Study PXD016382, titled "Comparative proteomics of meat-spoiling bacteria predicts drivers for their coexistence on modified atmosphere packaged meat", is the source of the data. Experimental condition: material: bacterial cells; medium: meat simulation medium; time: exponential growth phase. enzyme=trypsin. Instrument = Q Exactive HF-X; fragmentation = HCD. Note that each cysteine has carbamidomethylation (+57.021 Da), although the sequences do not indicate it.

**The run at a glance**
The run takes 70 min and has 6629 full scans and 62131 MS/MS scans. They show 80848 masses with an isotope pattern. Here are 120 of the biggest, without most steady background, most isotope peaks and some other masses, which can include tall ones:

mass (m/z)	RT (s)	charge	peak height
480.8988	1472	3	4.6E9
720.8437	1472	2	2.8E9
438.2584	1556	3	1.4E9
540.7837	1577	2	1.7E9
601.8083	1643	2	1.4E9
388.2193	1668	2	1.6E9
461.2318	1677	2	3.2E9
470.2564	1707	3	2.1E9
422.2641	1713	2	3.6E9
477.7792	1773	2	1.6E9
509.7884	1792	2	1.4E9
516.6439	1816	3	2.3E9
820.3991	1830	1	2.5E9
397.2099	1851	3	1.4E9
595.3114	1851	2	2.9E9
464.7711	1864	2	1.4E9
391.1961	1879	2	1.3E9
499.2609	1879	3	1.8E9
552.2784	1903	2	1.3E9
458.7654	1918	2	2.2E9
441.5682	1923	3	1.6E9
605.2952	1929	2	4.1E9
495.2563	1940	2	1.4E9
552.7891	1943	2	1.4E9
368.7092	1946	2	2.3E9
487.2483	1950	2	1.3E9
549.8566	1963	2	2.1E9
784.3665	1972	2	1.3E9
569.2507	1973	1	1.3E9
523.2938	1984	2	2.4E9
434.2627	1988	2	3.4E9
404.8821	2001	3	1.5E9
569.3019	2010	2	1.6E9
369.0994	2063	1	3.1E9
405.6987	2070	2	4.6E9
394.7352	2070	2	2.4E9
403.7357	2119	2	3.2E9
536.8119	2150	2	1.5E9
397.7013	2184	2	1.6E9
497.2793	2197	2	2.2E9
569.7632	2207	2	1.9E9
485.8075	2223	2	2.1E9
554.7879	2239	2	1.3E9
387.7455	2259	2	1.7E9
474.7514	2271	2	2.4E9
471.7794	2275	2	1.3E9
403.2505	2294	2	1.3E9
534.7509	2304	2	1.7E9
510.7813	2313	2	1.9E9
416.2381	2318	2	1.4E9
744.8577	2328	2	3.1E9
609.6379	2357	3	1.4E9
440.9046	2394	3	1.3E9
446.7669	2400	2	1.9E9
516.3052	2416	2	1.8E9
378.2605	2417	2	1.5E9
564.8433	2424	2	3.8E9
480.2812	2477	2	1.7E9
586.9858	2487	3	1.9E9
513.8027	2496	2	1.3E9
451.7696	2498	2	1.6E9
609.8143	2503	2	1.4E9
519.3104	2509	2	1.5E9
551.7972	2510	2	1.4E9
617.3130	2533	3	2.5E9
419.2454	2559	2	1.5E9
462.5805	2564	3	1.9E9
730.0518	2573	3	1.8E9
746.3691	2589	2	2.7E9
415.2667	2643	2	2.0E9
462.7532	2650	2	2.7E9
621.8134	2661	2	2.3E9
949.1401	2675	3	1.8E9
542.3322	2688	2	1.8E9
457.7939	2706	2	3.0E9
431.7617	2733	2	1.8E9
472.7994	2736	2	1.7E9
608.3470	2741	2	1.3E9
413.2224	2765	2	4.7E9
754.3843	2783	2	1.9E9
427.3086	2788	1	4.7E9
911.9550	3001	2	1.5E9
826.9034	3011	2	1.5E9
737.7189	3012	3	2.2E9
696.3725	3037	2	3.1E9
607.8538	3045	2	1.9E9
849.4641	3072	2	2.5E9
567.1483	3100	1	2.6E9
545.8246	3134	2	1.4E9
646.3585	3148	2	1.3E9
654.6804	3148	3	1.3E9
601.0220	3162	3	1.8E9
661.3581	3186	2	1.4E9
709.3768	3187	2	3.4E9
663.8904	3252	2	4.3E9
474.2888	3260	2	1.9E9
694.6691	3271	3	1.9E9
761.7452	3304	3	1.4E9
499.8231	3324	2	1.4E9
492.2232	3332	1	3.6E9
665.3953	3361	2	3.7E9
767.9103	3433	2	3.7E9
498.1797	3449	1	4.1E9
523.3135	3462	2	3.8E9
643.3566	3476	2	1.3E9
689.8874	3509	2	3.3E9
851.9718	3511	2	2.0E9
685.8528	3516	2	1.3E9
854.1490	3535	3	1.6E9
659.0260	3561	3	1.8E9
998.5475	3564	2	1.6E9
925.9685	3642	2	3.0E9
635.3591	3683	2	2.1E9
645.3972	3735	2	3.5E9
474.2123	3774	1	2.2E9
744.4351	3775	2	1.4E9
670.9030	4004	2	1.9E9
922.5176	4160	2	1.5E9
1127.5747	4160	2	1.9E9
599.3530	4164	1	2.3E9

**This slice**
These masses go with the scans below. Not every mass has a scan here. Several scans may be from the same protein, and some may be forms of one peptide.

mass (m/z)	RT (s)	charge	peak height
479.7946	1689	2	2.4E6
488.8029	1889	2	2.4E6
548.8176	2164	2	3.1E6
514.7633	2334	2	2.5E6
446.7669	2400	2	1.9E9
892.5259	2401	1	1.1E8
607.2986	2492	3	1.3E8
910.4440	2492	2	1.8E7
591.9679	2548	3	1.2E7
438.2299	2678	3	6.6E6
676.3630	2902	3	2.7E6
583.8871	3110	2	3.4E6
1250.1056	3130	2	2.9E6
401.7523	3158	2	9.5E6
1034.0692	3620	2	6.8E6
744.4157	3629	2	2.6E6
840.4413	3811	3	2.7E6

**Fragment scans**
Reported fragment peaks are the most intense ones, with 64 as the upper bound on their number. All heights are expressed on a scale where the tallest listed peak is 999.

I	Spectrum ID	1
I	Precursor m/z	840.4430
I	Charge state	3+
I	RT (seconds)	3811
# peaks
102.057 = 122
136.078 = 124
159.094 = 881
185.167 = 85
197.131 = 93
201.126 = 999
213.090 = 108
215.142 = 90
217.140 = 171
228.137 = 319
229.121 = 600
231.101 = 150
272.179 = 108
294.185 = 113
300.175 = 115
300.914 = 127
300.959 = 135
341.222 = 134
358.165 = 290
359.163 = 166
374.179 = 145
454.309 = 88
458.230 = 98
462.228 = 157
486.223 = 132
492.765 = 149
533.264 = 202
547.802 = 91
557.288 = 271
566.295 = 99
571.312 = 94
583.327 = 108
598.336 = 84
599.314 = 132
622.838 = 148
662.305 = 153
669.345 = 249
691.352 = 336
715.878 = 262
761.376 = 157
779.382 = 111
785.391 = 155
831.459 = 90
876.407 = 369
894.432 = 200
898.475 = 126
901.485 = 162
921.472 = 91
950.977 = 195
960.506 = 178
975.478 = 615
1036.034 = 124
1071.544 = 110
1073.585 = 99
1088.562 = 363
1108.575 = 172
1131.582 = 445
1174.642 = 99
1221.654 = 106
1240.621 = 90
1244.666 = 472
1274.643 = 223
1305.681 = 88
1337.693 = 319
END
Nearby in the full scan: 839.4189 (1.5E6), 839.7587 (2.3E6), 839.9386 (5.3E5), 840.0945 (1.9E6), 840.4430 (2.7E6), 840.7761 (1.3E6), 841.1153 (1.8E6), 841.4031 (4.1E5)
Peptide matches:
* RYEELPLTELWLVDVEAGEEK with an M+1 precursor (0.99)
Source protein: 6-phospho-beta-glucosidase (RAK27_07060, A0AAW9JP56)
Labelled peaks:
internal VE-CO	201.126
imm(W)	159.094
y9	975.478
internal VE	229.121
b10	1244.666
b9	1131.582
y8	876.407
y10	1088.562
b5	691.352
b9-H2O 2+	557.288
b11 2+	715.878
y11	1274.643
y5	533.264
b7	901.485
y4	462.228
y7	761.376
y6	662.305
internal TE	231.101
b8-H2O 2+	492.765
b10 2+	622.838
imm(Y)	136.078
imm(E)	102.057
internal LW	300.175
y10-NH3	1071.544
internal TE-H2O	213.090
internal LW-CO	272.179
b9 2+	566.295
internal LT-H2O	197.131
internal LT	215.142

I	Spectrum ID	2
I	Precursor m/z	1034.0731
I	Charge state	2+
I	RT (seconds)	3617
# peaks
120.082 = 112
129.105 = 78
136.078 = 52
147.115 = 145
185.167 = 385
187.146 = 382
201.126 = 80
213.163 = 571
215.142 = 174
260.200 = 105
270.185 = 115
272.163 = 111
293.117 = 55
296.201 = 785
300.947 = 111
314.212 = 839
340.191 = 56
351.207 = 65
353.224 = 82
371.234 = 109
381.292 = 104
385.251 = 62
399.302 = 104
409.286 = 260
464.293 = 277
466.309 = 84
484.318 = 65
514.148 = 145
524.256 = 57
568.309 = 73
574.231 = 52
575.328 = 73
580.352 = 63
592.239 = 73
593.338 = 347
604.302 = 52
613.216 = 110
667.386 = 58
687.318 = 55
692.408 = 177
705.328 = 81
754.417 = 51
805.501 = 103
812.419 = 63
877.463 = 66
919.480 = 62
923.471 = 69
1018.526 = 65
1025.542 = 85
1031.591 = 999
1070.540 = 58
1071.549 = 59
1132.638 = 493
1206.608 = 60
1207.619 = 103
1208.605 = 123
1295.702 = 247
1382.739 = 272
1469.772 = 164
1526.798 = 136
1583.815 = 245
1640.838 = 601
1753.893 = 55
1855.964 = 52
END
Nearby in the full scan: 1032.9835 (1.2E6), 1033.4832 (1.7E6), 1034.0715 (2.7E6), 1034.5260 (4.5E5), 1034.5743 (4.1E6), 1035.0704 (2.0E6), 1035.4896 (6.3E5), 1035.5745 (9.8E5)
Peptide matches:
* IVTIGGGSSYTPELVEGFIK (0.99)
Source protein: 6-phospho-beta-glucosidase (RAK27_07060, A0AAW9JP56)
Labelled peaks:
y9	1031.591
b3	314.212
b3-H2O	296.201
y16	1640.838
b2	213.163
y10	1132.638
a2	185.167
internal TI-CO	187.146
y5	593.338
y4	464.293
y12	1382.739
b4-H2O	409.286
y11	1295.702
y15	1583.815
y6	692.408
internal TI	215.142
y13	1469.772
y1	147.115
y14	1526.798
imm(F)	120.082
internal TIG	272.163
internal VTIG	371.234
y2	260.200
b5-H2O	466.309
internal VT	201.126
y1-H2O	129.105
y5-H2O	575.328
internal PELVE	568.309
y17 2+	877.463
b11-H2O	1018.526
b5	484.318
b7-H2O	580.352
y18-NH3 2+	919.480
b8-H2O	667.386
internal PEL	340.191
imm(Y)	136.078
b9-H2O	754.417

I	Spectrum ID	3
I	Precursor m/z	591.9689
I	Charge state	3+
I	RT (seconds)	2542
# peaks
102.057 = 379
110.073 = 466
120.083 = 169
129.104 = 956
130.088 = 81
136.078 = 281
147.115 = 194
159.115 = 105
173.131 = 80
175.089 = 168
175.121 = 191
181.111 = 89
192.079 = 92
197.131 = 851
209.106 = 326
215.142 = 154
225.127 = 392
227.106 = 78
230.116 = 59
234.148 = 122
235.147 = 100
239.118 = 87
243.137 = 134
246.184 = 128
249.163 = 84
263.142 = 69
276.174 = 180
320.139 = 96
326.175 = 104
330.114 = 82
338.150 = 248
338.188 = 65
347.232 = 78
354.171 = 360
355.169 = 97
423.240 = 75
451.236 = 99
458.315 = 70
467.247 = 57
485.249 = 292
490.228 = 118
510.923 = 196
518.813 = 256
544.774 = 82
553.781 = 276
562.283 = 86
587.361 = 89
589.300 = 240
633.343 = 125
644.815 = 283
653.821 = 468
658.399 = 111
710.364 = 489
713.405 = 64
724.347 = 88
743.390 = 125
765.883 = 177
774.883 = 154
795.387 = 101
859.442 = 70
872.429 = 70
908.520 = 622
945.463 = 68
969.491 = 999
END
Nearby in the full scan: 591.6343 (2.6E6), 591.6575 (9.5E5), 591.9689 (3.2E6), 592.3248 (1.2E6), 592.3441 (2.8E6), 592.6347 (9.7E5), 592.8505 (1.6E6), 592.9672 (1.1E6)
Peptide matches: unidentified

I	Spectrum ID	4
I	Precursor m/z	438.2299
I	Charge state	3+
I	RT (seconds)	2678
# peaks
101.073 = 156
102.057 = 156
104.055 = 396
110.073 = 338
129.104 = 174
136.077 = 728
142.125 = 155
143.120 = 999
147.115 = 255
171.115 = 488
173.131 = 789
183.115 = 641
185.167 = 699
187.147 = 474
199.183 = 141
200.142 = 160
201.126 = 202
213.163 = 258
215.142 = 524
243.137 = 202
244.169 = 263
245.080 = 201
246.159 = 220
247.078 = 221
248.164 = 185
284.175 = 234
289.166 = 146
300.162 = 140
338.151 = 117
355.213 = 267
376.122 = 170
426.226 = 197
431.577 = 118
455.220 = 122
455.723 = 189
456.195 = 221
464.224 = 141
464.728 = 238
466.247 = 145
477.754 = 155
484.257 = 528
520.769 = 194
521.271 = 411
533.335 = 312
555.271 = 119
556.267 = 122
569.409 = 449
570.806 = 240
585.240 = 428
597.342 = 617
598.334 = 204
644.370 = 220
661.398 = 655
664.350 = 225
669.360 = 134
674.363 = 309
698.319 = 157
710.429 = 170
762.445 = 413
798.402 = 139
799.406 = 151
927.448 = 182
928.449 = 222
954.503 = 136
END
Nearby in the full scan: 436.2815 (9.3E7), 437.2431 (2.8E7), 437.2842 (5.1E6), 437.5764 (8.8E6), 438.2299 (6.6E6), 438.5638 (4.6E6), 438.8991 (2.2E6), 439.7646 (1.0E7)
Peptide matches:
* QVMDELLEAHK (0.99)
Source protein: 6-phospho-beta-glucosidase (RAK27_07060, A0AAW9JP56)
Labelled peaks:
y5	597.342
y4	484.257
b5-H2O	585.240
imm(M)	104.055
imm(H)	110.073
y3	355.213
y1	147.115
y2	284.175
b4-H2O	456.195
y1-H2O	129.104
internal MDE	376.122
y6	710.429
a2	200.142
b6-H2O	698.319
a1	101.073
imm(E)	102.057
y8 2+	477.754
y4-H2O	466.247
y8	954.503
internal EAH	338.151

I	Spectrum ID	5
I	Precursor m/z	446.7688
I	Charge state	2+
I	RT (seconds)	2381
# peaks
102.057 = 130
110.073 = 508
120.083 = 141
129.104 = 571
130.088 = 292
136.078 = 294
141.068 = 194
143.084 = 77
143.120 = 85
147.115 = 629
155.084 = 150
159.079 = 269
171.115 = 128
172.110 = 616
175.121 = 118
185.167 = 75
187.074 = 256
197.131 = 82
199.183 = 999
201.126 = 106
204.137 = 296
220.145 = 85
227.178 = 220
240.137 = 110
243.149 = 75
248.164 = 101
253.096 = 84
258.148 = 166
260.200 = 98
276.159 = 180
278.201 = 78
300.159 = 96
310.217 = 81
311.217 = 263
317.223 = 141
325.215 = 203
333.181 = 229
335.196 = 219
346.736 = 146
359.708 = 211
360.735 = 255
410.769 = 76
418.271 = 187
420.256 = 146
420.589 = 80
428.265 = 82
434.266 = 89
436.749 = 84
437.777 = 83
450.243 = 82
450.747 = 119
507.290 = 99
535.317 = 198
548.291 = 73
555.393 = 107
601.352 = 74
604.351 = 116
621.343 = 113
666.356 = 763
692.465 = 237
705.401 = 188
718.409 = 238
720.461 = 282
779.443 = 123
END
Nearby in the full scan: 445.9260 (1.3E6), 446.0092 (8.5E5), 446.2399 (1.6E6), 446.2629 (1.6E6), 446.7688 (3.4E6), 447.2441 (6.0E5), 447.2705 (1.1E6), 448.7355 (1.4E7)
Peptide matches:
* LIMTVSTK (0.99)
Source protein: 6-phospho-beta-glucosidase (RAK27_07060, A0AAW9JP56)
Labelled peaks:
a2	199.183
y6	666.356
y1	147.115
y1-H2O	129.104
y1-NH3	130.088
b2	227.178
y3	335.196
y5	535.317
y7	779.443
y2	248.164
y4	434.266

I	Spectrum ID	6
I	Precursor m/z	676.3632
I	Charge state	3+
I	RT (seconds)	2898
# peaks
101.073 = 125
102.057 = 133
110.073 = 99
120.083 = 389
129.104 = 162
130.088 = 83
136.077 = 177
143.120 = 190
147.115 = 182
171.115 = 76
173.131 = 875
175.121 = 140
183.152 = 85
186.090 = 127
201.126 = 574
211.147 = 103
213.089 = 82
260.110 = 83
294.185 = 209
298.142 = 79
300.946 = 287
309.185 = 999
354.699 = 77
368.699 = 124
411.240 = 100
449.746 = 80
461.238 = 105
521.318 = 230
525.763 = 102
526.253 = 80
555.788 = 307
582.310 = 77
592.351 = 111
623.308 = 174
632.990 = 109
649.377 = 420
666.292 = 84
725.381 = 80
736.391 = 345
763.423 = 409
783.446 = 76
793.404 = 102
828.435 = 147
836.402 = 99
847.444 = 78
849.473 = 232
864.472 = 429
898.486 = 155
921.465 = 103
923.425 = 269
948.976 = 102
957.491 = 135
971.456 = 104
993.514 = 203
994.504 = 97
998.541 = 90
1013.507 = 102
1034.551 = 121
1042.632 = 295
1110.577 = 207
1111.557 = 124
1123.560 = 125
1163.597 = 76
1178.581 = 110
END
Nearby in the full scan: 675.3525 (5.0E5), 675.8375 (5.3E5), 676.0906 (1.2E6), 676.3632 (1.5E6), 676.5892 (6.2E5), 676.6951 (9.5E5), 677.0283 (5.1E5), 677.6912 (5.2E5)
Peptide matches:
* IPLSHGMIGQETNGAGGIFK (0.99)
Source protein: 6-phospho-beta-glucosidase (RAK27_07060, A0AAW9JP56)
Labelled peaks:
y9	864.472
y7	649.377
y8	763.423
imm(F)	120.083
b7	736.391
b8	849.473
y5	521.318
y2	294.185
y10	993.514
y1	147.115
internal PLSHGM	623.308
y1-H2O	129.104
y19 2+	957.491
imm(E)	102.057
internal GAG	186.090
imm(Q)	101.073
b7 2+	368.699
b10	1034.551
y6	592.351
y12	1178.581
b2	211.147
y19-NH3 2+	948.976
imm(H)	110.073
a2	183.152
y1-NH3	130.088
y9-NH3	847.444
b11 2+	582.310
b11	1163.597

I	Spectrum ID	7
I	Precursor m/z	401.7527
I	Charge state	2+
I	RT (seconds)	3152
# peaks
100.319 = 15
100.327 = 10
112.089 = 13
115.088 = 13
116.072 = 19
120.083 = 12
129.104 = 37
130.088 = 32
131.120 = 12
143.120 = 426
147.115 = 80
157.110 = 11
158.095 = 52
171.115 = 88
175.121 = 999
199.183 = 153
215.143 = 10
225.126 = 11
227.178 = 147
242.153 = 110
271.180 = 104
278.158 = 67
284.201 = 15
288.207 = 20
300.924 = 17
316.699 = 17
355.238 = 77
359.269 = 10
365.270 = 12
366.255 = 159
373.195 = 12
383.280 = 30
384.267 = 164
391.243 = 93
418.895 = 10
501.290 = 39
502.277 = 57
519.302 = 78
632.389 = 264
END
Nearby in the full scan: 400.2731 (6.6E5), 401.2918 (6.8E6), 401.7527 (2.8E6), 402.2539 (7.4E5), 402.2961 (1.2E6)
Peptide matches:
* GLLQLMK (0.99)
Source protein: 6-phospho-beta-glucosidase (RAK27_07060, A0AAW9JP56)
Labelled peaks:
a2	143.120
y5	632.389
y3	391.243
b2	171.115
y1	147.115
y4	519.302
internal LLQ	355.238
y2	278.158
y4-NH3	502.277
y4-H2O	501.290
y1-H2O	129.104
y1-NH3	130.088
y5 2+	316.699
b3	284.201
internal QLM	373.195

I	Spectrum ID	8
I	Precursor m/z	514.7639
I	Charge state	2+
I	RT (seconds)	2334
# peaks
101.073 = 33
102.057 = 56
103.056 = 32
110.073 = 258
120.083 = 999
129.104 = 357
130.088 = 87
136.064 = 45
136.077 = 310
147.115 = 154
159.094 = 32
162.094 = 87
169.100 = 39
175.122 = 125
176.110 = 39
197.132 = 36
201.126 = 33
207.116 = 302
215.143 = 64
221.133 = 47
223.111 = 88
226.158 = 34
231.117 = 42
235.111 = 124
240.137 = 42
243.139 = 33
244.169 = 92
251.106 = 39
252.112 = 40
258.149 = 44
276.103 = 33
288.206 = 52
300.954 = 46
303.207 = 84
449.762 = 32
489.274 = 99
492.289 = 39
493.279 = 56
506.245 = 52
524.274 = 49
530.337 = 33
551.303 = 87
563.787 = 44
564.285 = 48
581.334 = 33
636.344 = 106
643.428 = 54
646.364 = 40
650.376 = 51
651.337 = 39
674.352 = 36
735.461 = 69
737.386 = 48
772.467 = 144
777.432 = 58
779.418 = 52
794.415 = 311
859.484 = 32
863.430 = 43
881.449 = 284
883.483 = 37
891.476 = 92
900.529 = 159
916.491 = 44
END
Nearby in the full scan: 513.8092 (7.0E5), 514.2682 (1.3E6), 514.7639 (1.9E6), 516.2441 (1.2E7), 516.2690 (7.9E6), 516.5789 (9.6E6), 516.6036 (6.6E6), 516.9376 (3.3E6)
Peptide matches:
* FSGTFGEGVK (0.99)
Source protein: beta-glucosidase (RAK27_06410, A0AAW9K193)
Labelled peaks:
imm(F)	120.083
y1-H2O	129.104
y8	794.415
a2	207.116
y9	881.449
y1	147.115
b2	235.111
y6	636.344
y5	489.274
y1-NH3	130.088
y3	303.207
imm(E)	102.057
precursor-NH3 2+	506.245
y7	737.386
y9-H2O	863.430

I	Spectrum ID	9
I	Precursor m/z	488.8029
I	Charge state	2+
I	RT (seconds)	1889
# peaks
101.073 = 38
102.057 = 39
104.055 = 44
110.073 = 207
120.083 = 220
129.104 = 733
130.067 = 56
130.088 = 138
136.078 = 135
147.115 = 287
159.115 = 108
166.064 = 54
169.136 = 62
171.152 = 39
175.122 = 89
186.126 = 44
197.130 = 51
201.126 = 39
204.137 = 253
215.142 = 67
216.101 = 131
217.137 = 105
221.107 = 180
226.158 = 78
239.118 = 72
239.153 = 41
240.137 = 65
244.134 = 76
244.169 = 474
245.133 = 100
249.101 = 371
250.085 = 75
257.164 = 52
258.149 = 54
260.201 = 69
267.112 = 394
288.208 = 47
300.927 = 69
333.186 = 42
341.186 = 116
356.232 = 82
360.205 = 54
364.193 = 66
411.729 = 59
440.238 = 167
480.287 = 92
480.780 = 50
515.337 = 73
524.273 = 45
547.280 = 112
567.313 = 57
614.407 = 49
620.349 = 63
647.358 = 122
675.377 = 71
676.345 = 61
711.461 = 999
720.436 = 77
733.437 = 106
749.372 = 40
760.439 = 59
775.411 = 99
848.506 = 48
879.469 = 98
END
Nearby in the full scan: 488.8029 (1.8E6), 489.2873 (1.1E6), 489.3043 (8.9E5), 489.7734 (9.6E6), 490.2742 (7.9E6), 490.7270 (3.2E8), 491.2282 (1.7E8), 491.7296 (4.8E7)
Peptide matches:
* KQTVYIPK (0.98)
Source protein: beta-glucosidase (RAK27_06410, A0AAW9K193)
Labelled peaks:
y1-H2O	129.104
y2	244.169
y1	147.115
y1-NH3	130.088
imm(Y)	136.078
b3-NH3	341.186
b6	733.437
precursor-NH3 2+	480.287
y2-H2O	226.158
y6	720.436
internal TVY	364.193
b2-NH3	240.137
b5	620.349
b2	257.164
y7	848.506
b2-H2O	239.153
imm(Q)	101.073

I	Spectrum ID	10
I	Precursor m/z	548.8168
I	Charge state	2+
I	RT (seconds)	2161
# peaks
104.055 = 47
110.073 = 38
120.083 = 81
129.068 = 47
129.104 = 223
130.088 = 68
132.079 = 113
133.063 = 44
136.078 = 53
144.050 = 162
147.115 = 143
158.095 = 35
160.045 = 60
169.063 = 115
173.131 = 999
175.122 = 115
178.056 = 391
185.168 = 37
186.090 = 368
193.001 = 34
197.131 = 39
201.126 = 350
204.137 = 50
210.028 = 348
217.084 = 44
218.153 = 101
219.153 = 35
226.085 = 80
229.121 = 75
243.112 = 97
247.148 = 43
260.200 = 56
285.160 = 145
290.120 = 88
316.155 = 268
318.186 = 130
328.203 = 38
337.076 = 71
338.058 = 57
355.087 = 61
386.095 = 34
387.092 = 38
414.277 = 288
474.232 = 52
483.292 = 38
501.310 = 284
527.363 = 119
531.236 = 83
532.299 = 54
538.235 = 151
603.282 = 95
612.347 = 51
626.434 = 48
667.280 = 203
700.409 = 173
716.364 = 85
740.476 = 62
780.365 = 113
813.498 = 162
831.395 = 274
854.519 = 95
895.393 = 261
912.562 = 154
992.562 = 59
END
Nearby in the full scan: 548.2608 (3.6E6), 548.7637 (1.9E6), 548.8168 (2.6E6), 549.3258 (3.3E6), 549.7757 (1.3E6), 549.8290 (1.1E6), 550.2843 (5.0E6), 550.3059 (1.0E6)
Peptide matches:
* NQNNVLPVAK (0.99)
Source protein: beta-glucosidase (RAK27_06410, A0AAW9K193)
Labelled peaks:
y2-NH3	201.126
y4	414.277
y1-H2O	129.104
y1	147.115
y5	527.363
y2	218.153
b2	243.112
y8	854.519
b2-NH3	226.085
y1-NH3	130.088
y7	740.476
y6	626.434
Probable co-eluting peptide: SLDLESM[Oxidation]ER [z=2] - y1 175.122, b3 316.155, y4 538.235, y5 667.280, y6 780.365, y7 895.393

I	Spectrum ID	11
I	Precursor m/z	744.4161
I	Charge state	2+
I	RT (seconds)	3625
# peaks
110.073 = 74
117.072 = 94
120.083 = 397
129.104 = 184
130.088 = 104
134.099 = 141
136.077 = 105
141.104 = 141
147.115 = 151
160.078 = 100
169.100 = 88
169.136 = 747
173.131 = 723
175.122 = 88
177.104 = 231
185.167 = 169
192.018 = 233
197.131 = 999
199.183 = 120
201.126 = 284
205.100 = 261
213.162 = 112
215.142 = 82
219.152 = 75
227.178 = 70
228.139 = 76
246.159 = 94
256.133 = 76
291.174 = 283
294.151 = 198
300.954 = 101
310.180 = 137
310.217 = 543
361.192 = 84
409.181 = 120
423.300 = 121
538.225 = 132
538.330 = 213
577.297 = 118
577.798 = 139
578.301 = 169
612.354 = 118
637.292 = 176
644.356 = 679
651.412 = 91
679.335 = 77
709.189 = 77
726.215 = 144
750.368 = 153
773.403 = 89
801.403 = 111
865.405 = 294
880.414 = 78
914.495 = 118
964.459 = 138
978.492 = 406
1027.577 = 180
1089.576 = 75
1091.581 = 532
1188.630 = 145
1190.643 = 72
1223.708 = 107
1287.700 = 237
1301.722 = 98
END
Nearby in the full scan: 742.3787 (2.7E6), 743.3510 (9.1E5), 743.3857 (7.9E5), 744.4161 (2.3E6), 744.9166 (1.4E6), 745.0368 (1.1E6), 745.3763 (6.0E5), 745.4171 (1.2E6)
Peptide matches:
* TVPVILDIVEDM[Oxidation]K (0.99)
Source protein: 6-phospho-beta-glucosidase (RAK27_07060, A0AAW9JP56)
Labelled peaks:
a2	173.131
y11 2+	644.356
internal PVI	310.217
y9	1091.581
y8	978.492
y7	865.405
b2	201.126
y11	1287.700
internal PVILD	538.330
y2	294.151
y1-H2O	129.104
y9-CH4SO	1027.577
y5	637.292
y6	750.368
y1	147.115
y4	538.225
internal PVIL	423.300
y3	409.181
y8-CH4SO	914.495
y11-CH4SO 2+	612.354
y7-CH4SO	801.403
y11-CH4SO	1223.708
y1-NH3	130.088
internal PVILDI	651.412
y10	1190.643

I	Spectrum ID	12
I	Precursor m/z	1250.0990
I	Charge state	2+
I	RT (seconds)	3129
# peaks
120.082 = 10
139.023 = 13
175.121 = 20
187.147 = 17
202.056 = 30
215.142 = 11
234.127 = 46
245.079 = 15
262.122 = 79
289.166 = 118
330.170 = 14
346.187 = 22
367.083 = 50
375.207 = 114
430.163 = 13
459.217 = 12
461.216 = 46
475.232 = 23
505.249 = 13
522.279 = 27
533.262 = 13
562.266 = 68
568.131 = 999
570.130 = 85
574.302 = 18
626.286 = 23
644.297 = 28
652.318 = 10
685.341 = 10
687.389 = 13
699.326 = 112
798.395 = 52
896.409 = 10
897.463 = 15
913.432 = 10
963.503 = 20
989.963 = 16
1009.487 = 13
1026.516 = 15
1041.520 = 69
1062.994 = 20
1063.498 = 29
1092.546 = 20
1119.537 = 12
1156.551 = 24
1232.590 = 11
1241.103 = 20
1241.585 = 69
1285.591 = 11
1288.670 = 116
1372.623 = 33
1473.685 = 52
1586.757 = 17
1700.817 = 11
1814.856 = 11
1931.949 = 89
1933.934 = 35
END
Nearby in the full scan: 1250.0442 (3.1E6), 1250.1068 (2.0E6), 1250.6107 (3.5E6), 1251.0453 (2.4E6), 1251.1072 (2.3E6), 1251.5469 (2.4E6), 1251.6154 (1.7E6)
Peptide matches:
* NFIFYNNLTSEDGSVVHTGDNR (0.99)
Source protein: TerD family protein (RAK27_13135, A0AAW9K4D5)
Labelled peaks:
y2	289.166
b3	375.207
y6	699.326
b2	262.122
precursor-NH3 2+	1241.585
y10	1041.520
y5	562.266
y7	798.395
y14	1473.685
y4	461.216
a2	234.127
y13	1372.623
y19 2+ 13C	1063.498
b4	522.279
y11	1156.551
y19 2+	1062.994
y1	175.121
y15	1586.757
y8	897.463
b8	1026.516
b4-NH3	505.249
b8-NH3	1009.487
y20 2+	1119.537
y12	1285.591
y17	1814.856
y16	1700.817
b7-NH3	896.409
imm(F)	120.082
b7	913.432
b5	685.341

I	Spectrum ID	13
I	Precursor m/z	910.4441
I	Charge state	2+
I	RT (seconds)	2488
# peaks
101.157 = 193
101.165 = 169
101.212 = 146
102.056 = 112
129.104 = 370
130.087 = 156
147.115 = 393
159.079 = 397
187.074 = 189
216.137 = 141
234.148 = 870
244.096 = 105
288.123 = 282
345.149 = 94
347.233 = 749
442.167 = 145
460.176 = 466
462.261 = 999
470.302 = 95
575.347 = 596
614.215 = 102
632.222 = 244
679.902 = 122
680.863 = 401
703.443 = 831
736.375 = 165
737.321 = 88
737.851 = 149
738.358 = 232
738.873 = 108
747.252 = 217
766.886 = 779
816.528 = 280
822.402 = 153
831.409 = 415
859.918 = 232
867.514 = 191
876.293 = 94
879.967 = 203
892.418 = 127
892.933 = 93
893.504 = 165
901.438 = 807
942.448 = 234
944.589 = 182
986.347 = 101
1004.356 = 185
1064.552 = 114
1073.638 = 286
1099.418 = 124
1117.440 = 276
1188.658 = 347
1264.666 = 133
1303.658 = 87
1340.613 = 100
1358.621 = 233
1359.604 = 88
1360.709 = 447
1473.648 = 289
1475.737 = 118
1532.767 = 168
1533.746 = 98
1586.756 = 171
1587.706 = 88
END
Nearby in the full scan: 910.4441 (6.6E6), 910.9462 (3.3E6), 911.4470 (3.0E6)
Peptide matches:
* TGEGDGDDEQIKIDLSK (0.99)
Source protein: TerD family protein (RAK27_13135, A0AAW9K4D5)
Labelled peaks:
y4	462.261
y2	234.148
y6	703.443
precursor-H2O 2+	901.438
y14 2+	766.886
y3	347.233
y5	575.347
b5	460.176
y12	1360.709
y15 2+	831.409
y12 2+	680.863
b2	159.079
y1	147.115
y1-H2O	129.104
y10	1188.658
b14	1473.648
y9	1073.638
b3	288.123
y7	816.528
b11	1117.440
b7	632.222
b13	1358.621
y16 2+	859.918
b8	747.252
internal GE	187.074
b10	1004.356
y8	944.589
y14	1532.767
y1-NH3	130.087
y15-H2O 2+	822.402
b5-H2O	442.167
y2-H2O	216.137
y13	1475.737
imm(E)	102.056
internal GEG	244.096
b7-H2O	614.215
b10-H2O	986.347
b13-H2O	1340.613
internal IKID	470.302
b4	345.149
b9	876.293

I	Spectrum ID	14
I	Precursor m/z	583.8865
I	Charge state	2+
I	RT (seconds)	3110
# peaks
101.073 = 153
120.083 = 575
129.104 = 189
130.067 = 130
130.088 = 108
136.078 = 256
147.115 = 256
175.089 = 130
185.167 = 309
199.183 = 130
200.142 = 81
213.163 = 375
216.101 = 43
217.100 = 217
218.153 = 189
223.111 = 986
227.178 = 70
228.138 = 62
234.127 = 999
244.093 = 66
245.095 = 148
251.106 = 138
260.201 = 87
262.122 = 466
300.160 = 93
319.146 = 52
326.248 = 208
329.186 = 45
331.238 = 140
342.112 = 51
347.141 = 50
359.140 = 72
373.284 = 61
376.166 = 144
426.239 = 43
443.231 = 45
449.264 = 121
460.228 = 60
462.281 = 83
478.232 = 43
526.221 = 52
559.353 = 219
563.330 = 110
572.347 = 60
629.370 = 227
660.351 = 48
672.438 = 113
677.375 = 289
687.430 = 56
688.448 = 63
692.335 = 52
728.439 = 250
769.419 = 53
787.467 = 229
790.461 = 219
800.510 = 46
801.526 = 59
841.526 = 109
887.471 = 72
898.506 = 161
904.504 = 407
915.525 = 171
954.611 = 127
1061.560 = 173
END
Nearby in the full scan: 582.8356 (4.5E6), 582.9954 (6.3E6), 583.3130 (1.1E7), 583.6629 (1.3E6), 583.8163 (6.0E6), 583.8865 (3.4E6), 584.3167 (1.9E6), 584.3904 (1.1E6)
Peptide matches:
* IVIIVGPTAVGK (0.99)
Source protein: tRNA dimethylallyltransferase (miaA, A0AAW9JUI8)
Labelled peaks:
b2	213.163
a2	185.167
y1	147.115
y8	728.439
y7	629.370
b3	326.248
y1-H2O	129.104
y10	954.611
y9	841.526
y1-NH3	130.088
y6	572.347

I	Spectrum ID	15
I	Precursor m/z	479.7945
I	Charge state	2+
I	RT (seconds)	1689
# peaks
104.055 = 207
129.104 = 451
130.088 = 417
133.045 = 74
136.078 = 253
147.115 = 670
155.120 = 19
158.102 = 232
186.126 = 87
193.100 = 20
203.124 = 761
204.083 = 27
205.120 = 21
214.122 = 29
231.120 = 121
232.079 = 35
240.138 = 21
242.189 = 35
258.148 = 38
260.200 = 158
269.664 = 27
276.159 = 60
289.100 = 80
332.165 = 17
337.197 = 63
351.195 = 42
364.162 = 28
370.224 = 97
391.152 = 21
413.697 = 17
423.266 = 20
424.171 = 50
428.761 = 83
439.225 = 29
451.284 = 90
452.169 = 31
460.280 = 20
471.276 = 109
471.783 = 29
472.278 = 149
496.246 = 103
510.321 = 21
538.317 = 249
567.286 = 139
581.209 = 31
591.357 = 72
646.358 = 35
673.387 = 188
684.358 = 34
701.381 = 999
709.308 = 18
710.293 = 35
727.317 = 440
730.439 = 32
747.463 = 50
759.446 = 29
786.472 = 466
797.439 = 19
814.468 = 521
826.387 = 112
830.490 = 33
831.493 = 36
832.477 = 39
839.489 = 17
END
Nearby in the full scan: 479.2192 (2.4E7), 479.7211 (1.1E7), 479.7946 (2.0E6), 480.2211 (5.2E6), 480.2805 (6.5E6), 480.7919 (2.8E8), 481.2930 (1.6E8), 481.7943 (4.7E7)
Peptide matches: none found

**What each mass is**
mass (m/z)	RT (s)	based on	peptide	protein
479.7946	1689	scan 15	unknown	-
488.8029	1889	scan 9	KQTVYIPK	beta-glucosidase (A0AAW9K193)
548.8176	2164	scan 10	NQNNVLPVAK	beta-glucosidase (A0AAW9K193)
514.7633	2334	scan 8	FSGTFGEGVK	beta-glucosidase (A0AAW9K193)
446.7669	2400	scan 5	LIMTVSTK	6-phospho-beta-glucosidase (A0AAW9JP56)
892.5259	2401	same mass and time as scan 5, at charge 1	LIMTVSTK	6-phospho-beta-glucosidase (A0AAW9JP56)
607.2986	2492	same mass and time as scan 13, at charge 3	TGEGDGDDEQIKIDLSK	TerD family protein (A0AAW9K4D5)
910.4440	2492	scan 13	TGEGDGDDEQIKIDLSK	TerD family protein (A0AAW9K4D5)
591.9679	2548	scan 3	unknown	-
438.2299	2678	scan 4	QVMDELLEAHK	6-phospho-beta-glucosidase (A0AAW9JP56)
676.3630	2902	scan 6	IPLSHGMIGQETNGAGGIFK	6-phospho-beta-glucosidase (A0AAW9JP56)
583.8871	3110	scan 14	IVIIVGPTAVGK	miaA
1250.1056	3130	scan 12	NFIFYNNLTSEDGSVVHTGDNR	TerD family protein (A0AAW9K4D5)
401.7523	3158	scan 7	GLLQLMK	6-phospho-beta-glucosidase (A0AAW9JP56)
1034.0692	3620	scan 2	IVTIGGGSSYTPELVEGFIK	6-phospho-beta-glucosidase (A0AAW9JP56)
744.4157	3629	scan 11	TVPVILDIVEDM[Oxidation]K	6-phospho-beta-glucosidase (A0AAW9JP56)
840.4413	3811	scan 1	RYEELPLTELWLVDVEAGEEK with an M+1 precursor	6-phospho-beta-glucosidase (A0AAW9JP56)

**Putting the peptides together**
- Scans 1, 2, 4, 5, 6, 7 and 11: 7 peptides of 6-phospho-beta-glucosidase (RAK27_07060, A0AAW9JP56). These scans cover residues 7-47, 102-121, 125-137, 334-341, 380-386 and 422-432 of its 439 residues.
- Scans 8, 9 and 10: 3 peptides of beta-glucosidase (RAK27_06410, A0AAW9K193). These scans cover residues 255-264 and 520-537 of its 770 residues.
- Scans 12 and 13: 2 peptides of TerD family protein (RAK27_13135, A0AAW9K4D5). These scans cover residues 60-98 of its 193 residues.